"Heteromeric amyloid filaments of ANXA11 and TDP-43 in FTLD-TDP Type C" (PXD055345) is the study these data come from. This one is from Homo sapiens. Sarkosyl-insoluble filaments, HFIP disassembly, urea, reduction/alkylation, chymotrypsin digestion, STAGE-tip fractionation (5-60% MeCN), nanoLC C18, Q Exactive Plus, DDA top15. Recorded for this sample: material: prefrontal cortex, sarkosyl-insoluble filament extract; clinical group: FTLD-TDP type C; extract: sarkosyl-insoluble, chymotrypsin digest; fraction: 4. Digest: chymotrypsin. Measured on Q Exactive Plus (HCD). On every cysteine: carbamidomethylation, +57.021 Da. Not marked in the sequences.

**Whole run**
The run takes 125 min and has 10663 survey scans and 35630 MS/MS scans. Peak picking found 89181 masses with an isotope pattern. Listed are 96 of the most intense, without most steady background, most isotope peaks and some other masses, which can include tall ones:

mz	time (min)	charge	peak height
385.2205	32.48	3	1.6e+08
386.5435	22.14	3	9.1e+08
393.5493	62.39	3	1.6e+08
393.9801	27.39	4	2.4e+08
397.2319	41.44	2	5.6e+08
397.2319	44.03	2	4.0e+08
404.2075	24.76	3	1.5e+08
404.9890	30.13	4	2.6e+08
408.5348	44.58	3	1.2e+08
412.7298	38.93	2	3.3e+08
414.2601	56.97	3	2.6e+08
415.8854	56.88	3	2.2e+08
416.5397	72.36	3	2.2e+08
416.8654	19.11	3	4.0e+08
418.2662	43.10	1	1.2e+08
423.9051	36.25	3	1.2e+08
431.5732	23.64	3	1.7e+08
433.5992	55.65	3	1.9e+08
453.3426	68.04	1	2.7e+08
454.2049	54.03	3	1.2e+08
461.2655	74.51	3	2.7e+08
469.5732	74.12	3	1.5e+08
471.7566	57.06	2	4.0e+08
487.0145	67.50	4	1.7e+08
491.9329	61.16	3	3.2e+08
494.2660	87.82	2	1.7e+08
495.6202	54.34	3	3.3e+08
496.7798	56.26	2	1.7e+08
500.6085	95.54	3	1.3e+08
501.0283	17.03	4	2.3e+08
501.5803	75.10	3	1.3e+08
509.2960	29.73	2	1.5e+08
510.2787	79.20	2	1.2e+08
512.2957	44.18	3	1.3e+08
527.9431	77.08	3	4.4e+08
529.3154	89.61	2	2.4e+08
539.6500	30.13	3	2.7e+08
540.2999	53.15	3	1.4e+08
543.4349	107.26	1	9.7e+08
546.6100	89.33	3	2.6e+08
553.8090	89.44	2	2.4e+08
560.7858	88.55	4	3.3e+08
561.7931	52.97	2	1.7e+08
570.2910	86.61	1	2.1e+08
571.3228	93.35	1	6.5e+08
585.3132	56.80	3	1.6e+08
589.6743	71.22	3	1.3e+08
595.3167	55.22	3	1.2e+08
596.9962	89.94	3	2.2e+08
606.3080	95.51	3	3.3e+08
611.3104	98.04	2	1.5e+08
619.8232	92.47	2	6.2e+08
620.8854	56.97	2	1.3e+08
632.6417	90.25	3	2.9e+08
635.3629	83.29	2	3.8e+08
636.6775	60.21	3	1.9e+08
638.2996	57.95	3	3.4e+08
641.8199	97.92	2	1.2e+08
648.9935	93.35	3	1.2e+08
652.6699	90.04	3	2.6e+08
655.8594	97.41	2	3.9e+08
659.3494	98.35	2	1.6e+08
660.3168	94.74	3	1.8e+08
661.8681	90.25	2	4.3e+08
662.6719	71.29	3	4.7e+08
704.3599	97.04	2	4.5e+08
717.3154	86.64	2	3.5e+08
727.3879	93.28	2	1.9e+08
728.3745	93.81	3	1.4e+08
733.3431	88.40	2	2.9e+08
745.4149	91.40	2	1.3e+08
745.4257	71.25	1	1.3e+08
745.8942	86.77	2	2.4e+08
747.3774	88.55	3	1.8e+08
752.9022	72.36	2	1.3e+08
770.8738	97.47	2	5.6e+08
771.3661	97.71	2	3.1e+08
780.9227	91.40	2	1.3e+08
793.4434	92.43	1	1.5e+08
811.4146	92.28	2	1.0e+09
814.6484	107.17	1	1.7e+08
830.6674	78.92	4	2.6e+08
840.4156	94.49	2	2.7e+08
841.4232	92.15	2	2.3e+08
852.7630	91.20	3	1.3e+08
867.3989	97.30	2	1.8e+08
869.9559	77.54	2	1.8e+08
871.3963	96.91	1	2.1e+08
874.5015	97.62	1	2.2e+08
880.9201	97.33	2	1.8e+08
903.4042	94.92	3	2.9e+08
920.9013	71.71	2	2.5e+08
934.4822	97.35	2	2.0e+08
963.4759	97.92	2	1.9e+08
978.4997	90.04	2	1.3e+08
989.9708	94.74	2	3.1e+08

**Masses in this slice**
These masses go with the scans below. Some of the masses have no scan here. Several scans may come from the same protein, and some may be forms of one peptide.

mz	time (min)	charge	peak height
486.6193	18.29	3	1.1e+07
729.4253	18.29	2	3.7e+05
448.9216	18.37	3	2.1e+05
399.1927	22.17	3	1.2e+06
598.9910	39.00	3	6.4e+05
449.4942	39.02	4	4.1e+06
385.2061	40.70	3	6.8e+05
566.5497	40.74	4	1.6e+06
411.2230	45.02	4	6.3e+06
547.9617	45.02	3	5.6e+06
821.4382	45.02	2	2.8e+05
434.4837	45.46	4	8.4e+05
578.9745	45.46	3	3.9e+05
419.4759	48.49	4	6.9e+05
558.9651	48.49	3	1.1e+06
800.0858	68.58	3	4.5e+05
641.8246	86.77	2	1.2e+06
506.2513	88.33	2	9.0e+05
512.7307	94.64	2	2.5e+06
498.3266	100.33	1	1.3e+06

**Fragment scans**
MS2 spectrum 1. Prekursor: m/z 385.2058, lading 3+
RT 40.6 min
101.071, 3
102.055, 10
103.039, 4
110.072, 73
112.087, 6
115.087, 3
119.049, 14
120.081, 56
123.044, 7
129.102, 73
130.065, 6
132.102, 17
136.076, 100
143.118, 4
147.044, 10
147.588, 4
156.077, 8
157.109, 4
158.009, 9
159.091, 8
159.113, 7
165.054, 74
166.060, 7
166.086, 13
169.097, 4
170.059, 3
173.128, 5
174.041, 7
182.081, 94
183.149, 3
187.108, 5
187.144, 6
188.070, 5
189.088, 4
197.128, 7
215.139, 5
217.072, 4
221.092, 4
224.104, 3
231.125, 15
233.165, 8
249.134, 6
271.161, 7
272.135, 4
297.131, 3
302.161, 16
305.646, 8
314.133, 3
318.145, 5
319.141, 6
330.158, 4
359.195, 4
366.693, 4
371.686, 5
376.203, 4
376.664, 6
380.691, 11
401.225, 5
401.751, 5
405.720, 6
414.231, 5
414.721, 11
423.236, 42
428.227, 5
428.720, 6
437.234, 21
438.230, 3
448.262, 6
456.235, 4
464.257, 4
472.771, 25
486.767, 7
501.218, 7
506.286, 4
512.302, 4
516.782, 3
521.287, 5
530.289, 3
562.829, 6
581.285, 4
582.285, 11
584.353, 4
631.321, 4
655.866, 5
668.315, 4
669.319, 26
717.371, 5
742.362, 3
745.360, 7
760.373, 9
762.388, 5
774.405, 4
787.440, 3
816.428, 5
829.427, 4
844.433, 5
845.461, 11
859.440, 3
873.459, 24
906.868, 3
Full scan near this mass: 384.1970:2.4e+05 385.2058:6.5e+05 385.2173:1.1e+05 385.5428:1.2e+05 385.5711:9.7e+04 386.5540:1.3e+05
Candidates, best first: {"KNMRETLVY": 0.98}
Peak assignments: y1 (182.081); y7 2+ (456.235); b4 (530.289); b6 (760.373); b6 2+ (380.691); b7 (873.459); b7 2+ (437.234); b8 2+ (486.767); b6-H2O (742.362); b6-H2O 2+ (371.686); b7-H2O 2+ (428.227); b7-NH3 2+ (428.720); a7 (845.461); E immonium (102.055); R-NH3 immonium (112.087); Y immonium (136.076)

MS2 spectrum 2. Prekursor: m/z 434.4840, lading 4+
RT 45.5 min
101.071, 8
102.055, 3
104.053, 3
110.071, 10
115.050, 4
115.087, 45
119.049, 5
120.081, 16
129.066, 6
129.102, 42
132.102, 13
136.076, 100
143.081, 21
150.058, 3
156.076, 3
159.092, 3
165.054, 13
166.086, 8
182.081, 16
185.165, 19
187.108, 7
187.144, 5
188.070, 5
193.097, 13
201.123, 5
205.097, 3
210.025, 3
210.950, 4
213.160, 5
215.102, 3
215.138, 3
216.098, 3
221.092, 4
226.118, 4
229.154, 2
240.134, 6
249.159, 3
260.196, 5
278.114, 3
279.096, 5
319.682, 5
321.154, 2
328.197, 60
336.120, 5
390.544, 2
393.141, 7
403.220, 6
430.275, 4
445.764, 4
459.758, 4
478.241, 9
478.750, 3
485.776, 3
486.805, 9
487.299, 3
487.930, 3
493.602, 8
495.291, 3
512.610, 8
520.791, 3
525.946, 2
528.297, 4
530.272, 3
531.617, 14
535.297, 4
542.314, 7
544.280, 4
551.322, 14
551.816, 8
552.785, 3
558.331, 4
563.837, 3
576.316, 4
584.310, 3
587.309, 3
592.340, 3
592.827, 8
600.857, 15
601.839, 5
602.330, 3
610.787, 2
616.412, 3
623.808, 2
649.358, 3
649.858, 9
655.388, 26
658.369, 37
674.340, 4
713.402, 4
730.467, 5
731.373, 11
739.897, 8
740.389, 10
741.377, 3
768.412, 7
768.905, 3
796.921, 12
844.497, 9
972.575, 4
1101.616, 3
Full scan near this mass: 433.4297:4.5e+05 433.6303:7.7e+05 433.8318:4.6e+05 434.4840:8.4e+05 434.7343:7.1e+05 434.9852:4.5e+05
Candidates, best first: {"AAGGYDVEKNNSRIKL": 0.99}
Peak assignments: y1 (132.102); y2 (260.196); y3 2+ (187.144); y5 (616.412); y7 (844.497); y8 2+ (486.805); y9 2+ (551.322); y10 2+ (600.857); y11 2+ (658.369); y12 2+ (739.897); y12 3+ (493.602); y13 2+ (768.412); y13 3+ (512.610); y14 2+ (796.921); y14 3+ (531.617); b2 (143.081); y9-H2O 2+ (542.314); y10-NH3 2+ (592.340); y11-H2O 2+ (649.358); y11-NH3 2+ (649.858); a2 (115.087); int AG-CO (101.071); int GG (115.050); int AG (129.066); int DV-CO (187.108); int GY-CO (193.097); int DV (215.102); int GY (221.092); int GGY (278.114); int YD (279.096); int GYD (336.120); int GGYD (393.141); E immonium (102.055); Y immonium (136.076)

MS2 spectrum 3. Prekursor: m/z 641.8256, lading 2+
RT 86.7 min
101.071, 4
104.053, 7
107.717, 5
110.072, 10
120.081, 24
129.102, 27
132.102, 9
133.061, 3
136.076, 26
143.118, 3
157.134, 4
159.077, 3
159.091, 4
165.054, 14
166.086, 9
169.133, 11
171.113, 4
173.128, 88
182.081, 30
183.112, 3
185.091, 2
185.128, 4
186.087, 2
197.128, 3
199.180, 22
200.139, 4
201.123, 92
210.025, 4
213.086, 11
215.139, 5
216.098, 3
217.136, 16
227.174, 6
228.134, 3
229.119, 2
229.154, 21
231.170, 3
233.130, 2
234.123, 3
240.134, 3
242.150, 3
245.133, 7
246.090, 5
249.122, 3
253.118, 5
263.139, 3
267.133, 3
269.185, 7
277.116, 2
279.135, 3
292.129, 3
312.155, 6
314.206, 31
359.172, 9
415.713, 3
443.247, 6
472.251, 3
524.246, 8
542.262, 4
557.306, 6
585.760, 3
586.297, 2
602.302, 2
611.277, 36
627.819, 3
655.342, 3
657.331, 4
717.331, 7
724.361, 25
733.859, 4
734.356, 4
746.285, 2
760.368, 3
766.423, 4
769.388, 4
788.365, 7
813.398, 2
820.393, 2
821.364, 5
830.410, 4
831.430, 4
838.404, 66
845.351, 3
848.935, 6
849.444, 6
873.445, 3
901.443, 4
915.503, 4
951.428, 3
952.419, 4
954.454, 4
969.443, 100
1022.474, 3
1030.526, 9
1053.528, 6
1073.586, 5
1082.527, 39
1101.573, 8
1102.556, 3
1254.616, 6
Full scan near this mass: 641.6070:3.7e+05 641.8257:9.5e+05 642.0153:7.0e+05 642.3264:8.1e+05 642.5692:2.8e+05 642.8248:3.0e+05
Candidates, best first: {"SLIMNLSRDAY": 0.99}
Peak assignments: y1 (182.081); y2 (253.118); y4 (524.246); y5 (611.277); y6 (724.361); y7 (838.404); y8 (969.443); y9 (1082.527); b2 (201.123); b3 (314.206); b8 (915.503); b9 (1030.526); b10 (1101.573); y7-H2O (820.393); y8-H2O (951.428); y8-NH3 (952.419); b2-H2O (183.112); b5-NH3 (542.262); b6-NH3 (655.342); a2 (173.128); int LI-CO (199.180); int NL-CO (200.139); int IM-CO (217.136); int LI (227.174); int NL (228.134); int IM (245.133); int MN (246.090); int IMN (359.172); int LSRD (472.251); M immonium (104.053); Y immonium (136.076)

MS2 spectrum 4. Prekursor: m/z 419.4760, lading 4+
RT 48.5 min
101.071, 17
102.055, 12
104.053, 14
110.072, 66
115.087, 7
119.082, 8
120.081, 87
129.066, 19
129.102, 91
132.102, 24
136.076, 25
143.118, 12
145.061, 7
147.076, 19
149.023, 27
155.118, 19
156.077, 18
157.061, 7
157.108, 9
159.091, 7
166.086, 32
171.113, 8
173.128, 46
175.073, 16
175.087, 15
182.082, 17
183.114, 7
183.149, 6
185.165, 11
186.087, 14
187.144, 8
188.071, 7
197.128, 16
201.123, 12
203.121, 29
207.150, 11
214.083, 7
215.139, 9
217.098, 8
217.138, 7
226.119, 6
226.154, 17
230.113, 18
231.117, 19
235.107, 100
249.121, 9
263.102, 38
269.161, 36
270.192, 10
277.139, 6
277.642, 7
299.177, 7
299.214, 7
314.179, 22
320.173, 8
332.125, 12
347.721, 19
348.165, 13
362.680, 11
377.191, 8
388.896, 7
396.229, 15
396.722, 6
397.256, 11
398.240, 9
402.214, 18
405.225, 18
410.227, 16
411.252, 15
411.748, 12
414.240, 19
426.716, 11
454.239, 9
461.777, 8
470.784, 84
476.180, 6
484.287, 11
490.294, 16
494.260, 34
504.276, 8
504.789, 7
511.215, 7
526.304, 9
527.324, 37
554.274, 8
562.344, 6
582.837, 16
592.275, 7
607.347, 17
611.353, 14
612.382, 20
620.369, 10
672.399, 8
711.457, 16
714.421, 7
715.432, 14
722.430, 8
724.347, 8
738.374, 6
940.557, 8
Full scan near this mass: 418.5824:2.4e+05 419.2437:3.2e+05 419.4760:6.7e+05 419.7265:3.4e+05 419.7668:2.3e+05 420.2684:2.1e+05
Candidates, best first: {"DFSSGQITQVKSKHL": 0.99}
Peak assignments: y1 (132.102); y2 (269.161); y3 (397.256); y4 (484.287); y5 (612.382); y6 (711.457); y8 (940.557); y8 2+ (470.784); y9 2+ (527.324); b2 (263.102); y7-H2O 2+ (411.252); y7-NH3 2+ (411.748); y8-H2O 2+ (461.777); y10-NH3 2+ (582.837); y11-NH3 2+ (611.353); b3-H2O (332.125); b5-H2O (476.180); a2 (235.107); Q immonium (101.071); H immonium (110.072); F immonium (120.081)

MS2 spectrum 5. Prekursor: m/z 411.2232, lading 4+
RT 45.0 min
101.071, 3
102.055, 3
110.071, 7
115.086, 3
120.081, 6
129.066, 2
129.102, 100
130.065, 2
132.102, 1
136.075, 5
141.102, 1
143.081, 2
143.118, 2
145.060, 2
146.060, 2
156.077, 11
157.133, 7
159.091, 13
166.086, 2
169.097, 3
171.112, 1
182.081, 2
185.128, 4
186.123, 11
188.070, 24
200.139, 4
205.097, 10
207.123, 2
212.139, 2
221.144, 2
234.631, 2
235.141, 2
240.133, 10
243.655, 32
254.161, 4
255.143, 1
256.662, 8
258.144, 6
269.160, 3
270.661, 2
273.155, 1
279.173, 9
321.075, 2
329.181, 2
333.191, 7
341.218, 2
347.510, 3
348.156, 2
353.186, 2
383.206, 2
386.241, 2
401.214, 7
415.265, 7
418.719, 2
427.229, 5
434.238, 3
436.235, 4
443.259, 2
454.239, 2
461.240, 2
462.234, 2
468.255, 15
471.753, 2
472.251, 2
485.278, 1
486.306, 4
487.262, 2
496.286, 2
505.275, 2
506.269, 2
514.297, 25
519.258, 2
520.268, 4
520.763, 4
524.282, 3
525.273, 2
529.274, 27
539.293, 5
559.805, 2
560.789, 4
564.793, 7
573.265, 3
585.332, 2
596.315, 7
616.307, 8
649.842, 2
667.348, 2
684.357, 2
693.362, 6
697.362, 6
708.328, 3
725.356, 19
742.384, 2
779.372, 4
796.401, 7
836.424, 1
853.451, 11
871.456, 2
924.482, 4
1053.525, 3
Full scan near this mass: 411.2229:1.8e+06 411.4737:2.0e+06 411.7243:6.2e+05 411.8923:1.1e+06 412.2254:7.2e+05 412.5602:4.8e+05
Candidates, best first: {"AGKSGLAPRVDQEKW": 0.99}
Peak assignments: y1 (205.097); y2 (333.191); y3 (462.234); y8 2+ (529.274); y8 3+ (353.186); y9 2+ (564.793); y11 2+ (649.842); y12 2+ (693.362); y13 3+ (505.275); y14 3+ (524.282); b2 (129.066); b5 (401.214); b6 (514.297); b7 (585.332); y4-NH3 (573.265); y8-H2O 2+ (520.268); y8-NH3 2+ (520.763); y12-H2O 2+ (684.357); b3-NH3 (240.133); b3-H2O 2+ (120.081); b5-H2O (383.206); b6-H2O (496.286); a2 (101.071); a6 (486.306); int GKS-H2O (255.143); int SGL (258.144); int GKS (273.155); int SGLA (329.181); int KSGL (386.241); int PRVD (468.255); int PRVDQ (596.315); int PRVDQE (725.356); E immonium (102.055); W immonium (159.091)

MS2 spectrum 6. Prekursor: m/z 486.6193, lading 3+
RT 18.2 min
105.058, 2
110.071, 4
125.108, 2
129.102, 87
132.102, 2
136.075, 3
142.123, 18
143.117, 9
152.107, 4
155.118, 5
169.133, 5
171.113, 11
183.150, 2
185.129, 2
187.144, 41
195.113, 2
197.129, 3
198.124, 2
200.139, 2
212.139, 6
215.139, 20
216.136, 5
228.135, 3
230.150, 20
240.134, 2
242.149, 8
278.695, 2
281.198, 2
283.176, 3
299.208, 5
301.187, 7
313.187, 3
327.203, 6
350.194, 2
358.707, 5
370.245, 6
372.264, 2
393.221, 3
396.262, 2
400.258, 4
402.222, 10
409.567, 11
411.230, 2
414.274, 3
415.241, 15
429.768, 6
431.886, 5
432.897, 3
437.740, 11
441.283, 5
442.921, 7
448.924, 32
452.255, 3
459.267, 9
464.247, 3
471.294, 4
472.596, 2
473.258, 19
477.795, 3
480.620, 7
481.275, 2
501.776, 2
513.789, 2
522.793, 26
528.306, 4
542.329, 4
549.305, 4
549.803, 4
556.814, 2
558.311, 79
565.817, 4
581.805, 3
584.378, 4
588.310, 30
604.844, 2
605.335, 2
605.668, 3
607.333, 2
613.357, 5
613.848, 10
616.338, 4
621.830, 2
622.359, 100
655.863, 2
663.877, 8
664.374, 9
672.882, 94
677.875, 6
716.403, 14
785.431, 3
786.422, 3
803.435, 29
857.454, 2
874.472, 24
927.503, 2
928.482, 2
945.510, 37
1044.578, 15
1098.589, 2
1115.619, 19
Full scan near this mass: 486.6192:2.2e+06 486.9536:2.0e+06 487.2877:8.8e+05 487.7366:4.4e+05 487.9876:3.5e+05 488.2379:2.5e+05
Candidates, best first: {"ITKAVAASKERNGL": 0.99}
Peak assignments: y1 (132.102); y4 (459.267); y5 (588.310); y6 (716.403); y6 2+ (358.707); y7 (803.435); y7 2+ (402.222); y8 (874.472); y8 2+ (437.740); y9 (945.510); y9 2+ (473.258); y10 (1044.578); y10 2+ (522.793); y11 (1115.619); y11 2+ (558.311); y12 2+ (622.359); y12 3+ (415.241); y13 2+ (672.882); y13 3+ (448.924); b2 (215.139); b4 (414.274); b6 (584.378); b13 2+ (663.877); y2-H2O (171.113); y6-NH3 2+ (350.194); y7-H2O (785.431); y7-H2O 2+ (393.221); y8-NH3 (857.454); y9-H2O (927.503); y9-NH3 (928.482); y10-H2O 2+ (513.789); y11-NH3 (1098.589); y11-H2O 2+ (549.305); y11-NH3 2+ (549.803); y12-H2O 2+ (613.357); y12-NH3 2+ (613.848); y13-NH3 2+ (664.374); b2-H2O (197.129); b4-H2O (396.262); a2 (187.144); precursor-H2O 3+ (480.620); int SK-H2O (198.124); int KA (200.139); int TK-H2O (212.139); int SK (216.136); int TK (230.150); int AVA (242.149); int TKA-H2O (283.176); int KAV (299.208); int TKA (301.187); int AVAA (313.187); int KAVA (370.245)

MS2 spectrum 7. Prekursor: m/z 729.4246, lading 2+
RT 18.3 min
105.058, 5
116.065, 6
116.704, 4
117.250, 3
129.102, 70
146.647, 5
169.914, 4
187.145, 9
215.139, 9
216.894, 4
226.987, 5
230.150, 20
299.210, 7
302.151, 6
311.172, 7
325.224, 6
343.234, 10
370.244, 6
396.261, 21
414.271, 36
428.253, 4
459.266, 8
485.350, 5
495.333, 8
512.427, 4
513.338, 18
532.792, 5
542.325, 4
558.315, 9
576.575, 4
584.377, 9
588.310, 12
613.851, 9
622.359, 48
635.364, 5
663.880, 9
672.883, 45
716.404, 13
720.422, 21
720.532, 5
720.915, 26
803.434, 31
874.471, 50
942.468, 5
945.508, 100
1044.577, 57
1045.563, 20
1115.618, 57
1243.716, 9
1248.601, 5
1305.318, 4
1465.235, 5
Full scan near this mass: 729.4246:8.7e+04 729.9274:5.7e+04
Same neutral mass as scan 6, at another charge and at about the same time. Recurring here: scan 6's y7, y8, y9, y10, y11, y11 2+, y12 2+ and y13 2+.
Candidates, best first: {"ITKAVAASKERNGL": 0.99}
Peak assignments: y4 (459.266); y5 (588.310); y6 (716.404); y7 (803.434); y8 (874.471); y9 (945.508); y10 (1044.577); y11 (1115.618); y11 2+ (558.315); y12 (1243.716); y12 2+ (622.359); y13 2+ (672.883); b2 (215.139); b3 (343.234); b4 (414.271); b5 (513.338); b6 (584.377); b12 2+ (635.364); b13 2+ (663.880); y12-NH3 2+ (613.851); b3-H2O (325.224); b4-H2O (396.261); b5-H2O (495.333); a2 (187.145); precursor-H2O 2+ (720.422); precursor-NH3 2+ (720.915); int TK (230.150); int KAV (299.210); int KAVA (370.244)

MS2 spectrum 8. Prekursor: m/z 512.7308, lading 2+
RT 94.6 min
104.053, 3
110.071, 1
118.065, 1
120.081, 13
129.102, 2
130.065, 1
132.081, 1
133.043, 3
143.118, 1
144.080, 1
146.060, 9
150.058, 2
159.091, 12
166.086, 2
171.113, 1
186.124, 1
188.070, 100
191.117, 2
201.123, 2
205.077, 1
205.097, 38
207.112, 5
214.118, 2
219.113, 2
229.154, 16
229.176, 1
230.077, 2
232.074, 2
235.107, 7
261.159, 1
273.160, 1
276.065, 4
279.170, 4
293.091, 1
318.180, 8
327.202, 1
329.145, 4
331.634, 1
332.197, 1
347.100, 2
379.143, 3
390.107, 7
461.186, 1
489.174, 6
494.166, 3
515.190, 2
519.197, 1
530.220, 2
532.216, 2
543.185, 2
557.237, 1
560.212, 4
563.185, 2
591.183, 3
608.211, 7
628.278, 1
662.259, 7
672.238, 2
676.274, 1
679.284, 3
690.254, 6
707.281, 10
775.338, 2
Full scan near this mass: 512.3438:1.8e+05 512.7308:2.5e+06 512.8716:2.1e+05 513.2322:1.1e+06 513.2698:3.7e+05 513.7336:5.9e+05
Candidates, best first: {"FACDNVLW": 0.99}
Peak assignments: y1 (205.097); y2 (318.180); b2 (219.113); b3 (379.143); b4 (494.166); b5 (608.211); b6 (707.281); b5-NH3 (591.183); b6-NH3 (690.254); a2 (191.117); a6 (679.284); int NVL (327.202); int DNV (329.145); int ACD (347.100); int CDN (390.107); int CDNV (489.174); F immonium (120.081); C(cam) immonium (133.043); W immonium (159.091)

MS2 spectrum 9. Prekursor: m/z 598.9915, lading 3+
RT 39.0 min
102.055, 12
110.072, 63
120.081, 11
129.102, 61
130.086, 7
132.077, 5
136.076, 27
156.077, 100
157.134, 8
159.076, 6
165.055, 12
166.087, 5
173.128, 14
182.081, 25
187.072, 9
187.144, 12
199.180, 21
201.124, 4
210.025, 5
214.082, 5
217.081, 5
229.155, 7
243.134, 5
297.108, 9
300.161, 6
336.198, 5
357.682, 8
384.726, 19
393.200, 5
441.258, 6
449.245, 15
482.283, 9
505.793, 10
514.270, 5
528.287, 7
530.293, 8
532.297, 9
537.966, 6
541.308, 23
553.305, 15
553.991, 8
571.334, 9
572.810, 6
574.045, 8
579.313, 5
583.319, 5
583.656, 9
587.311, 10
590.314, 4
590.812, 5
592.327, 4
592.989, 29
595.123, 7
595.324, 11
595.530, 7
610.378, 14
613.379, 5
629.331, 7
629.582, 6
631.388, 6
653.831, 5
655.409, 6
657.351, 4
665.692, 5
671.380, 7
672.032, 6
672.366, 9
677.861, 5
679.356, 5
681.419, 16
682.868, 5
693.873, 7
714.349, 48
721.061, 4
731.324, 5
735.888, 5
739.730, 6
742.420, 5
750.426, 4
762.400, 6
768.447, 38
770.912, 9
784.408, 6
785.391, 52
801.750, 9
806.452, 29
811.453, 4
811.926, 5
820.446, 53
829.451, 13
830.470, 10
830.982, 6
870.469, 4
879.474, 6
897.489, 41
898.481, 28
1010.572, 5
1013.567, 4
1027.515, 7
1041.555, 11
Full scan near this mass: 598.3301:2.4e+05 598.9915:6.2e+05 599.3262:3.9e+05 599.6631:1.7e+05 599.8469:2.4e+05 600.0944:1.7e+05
Candidates, best first: {"RLGNSADALESAKRAVH": 0.99}
Peak assignments: y1 (156.077); y4 (482.283); y5 (610.378); y6 (681.419); y7 (768.447); y7 2+ (384.726); y8 (897.489); y8 2+ (449.245); y9 (1010.572); y9 2+ (505.793); y10 2+ (541.308); y13 2+ (677.861); b4 (441.258); b5 (528.287); b6 2+ (300.161); b7 (714.349); b7 2+ (357.682); b8 (785.391); b8 2+ (393.200); b9 (898.481); b10 (1027.515); b10 2+ (514.270); b13 2+ (657.351); b15 2+ (770.912); b16 2+ (820.446); y7-H2O (750.426); y8-H2O (879.474); y10-H2O 2+ (532.297); y11-NH3 2+ (590.314); b15-NH3 2+ (762.400); b16-H2O 2+ (811.453); b16-NH3 2+ (811.926); precursor-H2O 3+ (592.989); int SA (159.076); int AD (187.072); int ES (217.081); int LE (243.134); E immonium (102.055); H immonium (110.072); y11-NH3 2+ iso1 (590.812)

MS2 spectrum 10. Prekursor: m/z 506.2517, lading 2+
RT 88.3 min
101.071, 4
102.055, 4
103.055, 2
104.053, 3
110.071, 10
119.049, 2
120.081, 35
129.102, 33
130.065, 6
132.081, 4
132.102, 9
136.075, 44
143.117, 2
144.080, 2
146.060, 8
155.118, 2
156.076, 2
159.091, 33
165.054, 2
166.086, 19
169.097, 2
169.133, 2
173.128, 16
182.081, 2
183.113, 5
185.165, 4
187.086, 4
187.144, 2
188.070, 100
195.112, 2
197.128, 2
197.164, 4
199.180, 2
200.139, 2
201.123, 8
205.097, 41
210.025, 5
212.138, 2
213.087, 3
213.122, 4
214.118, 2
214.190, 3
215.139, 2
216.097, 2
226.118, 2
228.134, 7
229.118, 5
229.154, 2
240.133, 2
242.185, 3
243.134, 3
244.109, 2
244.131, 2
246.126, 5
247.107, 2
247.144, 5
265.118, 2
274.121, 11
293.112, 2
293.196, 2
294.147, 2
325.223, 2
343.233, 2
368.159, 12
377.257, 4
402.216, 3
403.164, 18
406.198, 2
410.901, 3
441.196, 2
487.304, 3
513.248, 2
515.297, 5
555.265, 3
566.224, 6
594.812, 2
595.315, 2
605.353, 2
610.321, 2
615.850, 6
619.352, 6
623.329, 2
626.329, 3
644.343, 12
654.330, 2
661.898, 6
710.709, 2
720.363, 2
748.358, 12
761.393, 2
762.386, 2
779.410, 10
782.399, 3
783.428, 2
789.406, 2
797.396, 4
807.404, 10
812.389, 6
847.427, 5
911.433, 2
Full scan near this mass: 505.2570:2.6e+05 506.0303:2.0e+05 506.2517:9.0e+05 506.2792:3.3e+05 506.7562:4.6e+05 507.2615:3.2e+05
Candidates, best first: {"KICLEYW": 0.99}
Peak assignments: y1 (205.097); y2 (368.159); b2 (242.185); b3 (402.216); b4 (515.297); b5 (644.343); b6 (807.404); y1-H2O (187.086); b5-H2O (626.329); a2 (214.190); a4 (487.304); a6 (779.410); int CLE (403.164); int LEY (406.198); int CLEY (566.224); E immonium (102.055); Y immonium (136.075); W immonium (159.091)

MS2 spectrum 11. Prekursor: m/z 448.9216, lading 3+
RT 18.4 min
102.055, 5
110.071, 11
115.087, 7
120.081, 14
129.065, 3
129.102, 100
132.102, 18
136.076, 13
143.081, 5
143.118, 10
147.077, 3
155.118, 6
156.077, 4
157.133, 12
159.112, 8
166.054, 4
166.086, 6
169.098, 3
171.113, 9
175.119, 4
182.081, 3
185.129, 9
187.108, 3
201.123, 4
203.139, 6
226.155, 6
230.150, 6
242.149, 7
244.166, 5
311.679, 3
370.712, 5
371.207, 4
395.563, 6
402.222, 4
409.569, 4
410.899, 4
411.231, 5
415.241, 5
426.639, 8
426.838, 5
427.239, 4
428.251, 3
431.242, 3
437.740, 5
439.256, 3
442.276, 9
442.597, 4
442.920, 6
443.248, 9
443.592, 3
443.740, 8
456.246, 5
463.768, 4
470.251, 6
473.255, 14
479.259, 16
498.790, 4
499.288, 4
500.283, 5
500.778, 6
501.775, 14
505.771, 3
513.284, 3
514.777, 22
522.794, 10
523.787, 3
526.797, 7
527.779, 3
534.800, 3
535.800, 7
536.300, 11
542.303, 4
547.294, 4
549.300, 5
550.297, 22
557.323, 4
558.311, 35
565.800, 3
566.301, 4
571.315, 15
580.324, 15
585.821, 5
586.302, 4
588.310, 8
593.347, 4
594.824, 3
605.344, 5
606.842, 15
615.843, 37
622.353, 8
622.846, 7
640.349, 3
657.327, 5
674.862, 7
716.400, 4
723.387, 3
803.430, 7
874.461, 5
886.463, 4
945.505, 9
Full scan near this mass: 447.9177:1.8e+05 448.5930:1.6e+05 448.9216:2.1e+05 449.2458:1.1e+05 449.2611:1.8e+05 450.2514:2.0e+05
Against scan 7, the neutral mass is about 113.09 Da lighter. Recurring here: scan 7's y5, y6, y7, y8, y9, y11 2+ and y12 2+. Shifted by that mass: scan 7's b3 to 230.150 (b2 here).
Candidates, best first: {"TKAVAASKERNGL": 0.90}
Peak assignments: y1 (132.102); y5 (588.310); y6 (716.400); y7 (803.430); y7 2+ (402.222); y8 (874.461); y8 2+ (437.740); y9 (945.505); y9 2+ (473.255); y10 2+ (522.794); y11 2+ (558.311); y12 2+ (622.353); y12 3+ (415.241); b2 (230.150); y2-H2O (171.113); y11-H2O 2+ (549.300); b8-NH3 2+ (370.712); b10-NH3 2+ (513.284); precursor-H2O 3+ (442.920); precursor-NH3 3+ (443.248); E immonium (102.055)

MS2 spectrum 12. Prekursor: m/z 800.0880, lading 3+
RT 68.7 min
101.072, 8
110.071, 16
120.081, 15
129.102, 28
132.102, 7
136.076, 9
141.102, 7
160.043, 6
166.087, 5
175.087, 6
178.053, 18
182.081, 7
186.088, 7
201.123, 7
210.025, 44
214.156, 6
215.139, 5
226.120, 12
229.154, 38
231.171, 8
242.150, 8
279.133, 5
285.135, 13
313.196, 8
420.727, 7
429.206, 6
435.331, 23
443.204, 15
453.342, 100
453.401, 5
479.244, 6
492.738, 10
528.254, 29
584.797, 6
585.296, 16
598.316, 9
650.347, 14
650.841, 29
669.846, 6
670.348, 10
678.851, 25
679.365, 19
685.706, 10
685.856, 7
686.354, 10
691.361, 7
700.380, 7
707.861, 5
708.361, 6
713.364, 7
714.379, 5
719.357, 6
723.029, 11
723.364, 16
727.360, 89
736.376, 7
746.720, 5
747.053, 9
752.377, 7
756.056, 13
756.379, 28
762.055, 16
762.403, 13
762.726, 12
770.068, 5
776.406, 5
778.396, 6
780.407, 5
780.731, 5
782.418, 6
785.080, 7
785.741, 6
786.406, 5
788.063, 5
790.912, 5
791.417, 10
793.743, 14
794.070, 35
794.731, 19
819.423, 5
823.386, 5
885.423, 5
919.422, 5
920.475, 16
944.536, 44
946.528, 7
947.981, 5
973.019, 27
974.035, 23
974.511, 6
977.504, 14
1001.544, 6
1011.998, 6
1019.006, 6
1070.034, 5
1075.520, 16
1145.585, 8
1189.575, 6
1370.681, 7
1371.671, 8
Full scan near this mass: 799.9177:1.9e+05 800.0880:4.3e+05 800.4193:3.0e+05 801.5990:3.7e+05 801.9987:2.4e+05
Candidates, best first: none found

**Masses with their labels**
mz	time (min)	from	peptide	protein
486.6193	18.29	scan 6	ITKAVAASKERNGL	H1-5
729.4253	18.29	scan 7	ITKAVAASKERNGL	H1-5
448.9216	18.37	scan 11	TKAVAASKERNGL	H1-5
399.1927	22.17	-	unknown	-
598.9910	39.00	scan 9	RLGNSADALESAKRAVH	PEX11B
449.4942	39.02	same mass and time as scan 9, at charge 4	RLGNSADALESAKRAVH	PEX11B
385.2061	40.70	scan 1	KNMRETLVY	XPO1
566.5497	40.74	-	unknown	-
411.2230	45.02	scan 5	AGKSGLAPRVDQEKW	PEX11B
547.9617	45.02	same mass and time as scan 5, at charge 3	AGKSGLAPRVDQEKW	PEX11B
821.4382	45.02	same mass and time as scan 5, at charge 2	AGKSGLAPRVDQEKW	PEX11B
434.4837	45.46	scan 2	AAGGYDVEKNNSRIKL	H1-5
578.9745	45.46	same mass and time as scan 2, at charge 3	AAGGYDVEKNNSRIKL	H1-5
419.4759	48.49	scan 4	DFSSGQITQVKSKHL	XPO1
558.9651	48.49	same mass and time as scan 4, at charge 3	DFSSGQITQVKSKHL	XPO1
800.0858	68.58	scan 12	unknown	-
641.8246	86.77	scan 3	SLIMNLSRDAY	PEX11B
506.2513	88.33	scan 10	KICLEYW	XPO1
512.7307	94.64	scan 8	FACDNVLW	PEX11B
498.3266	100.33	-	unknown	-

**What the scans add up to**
- Scans 1, 4 and 10: 3 peptides of Exportin-1 (XPO1, O14980). These scans cover residues 180-194, 367-373 and 455-463 of its 1071 residues.
- Scans 2, 6, 7 and 11: 3 peptides of Histone H1.5 (H1-5, P16401). These scans cover residues 47-60 and 70-85 of its 226 residues.
- Scans 3, 5, 8 and 9: 4 peptides of Peroxisomal membrane protein 11B (PEX11B, O96011). These scans cover residues 60-76, 97-119 and 130-140 of its 259 residues.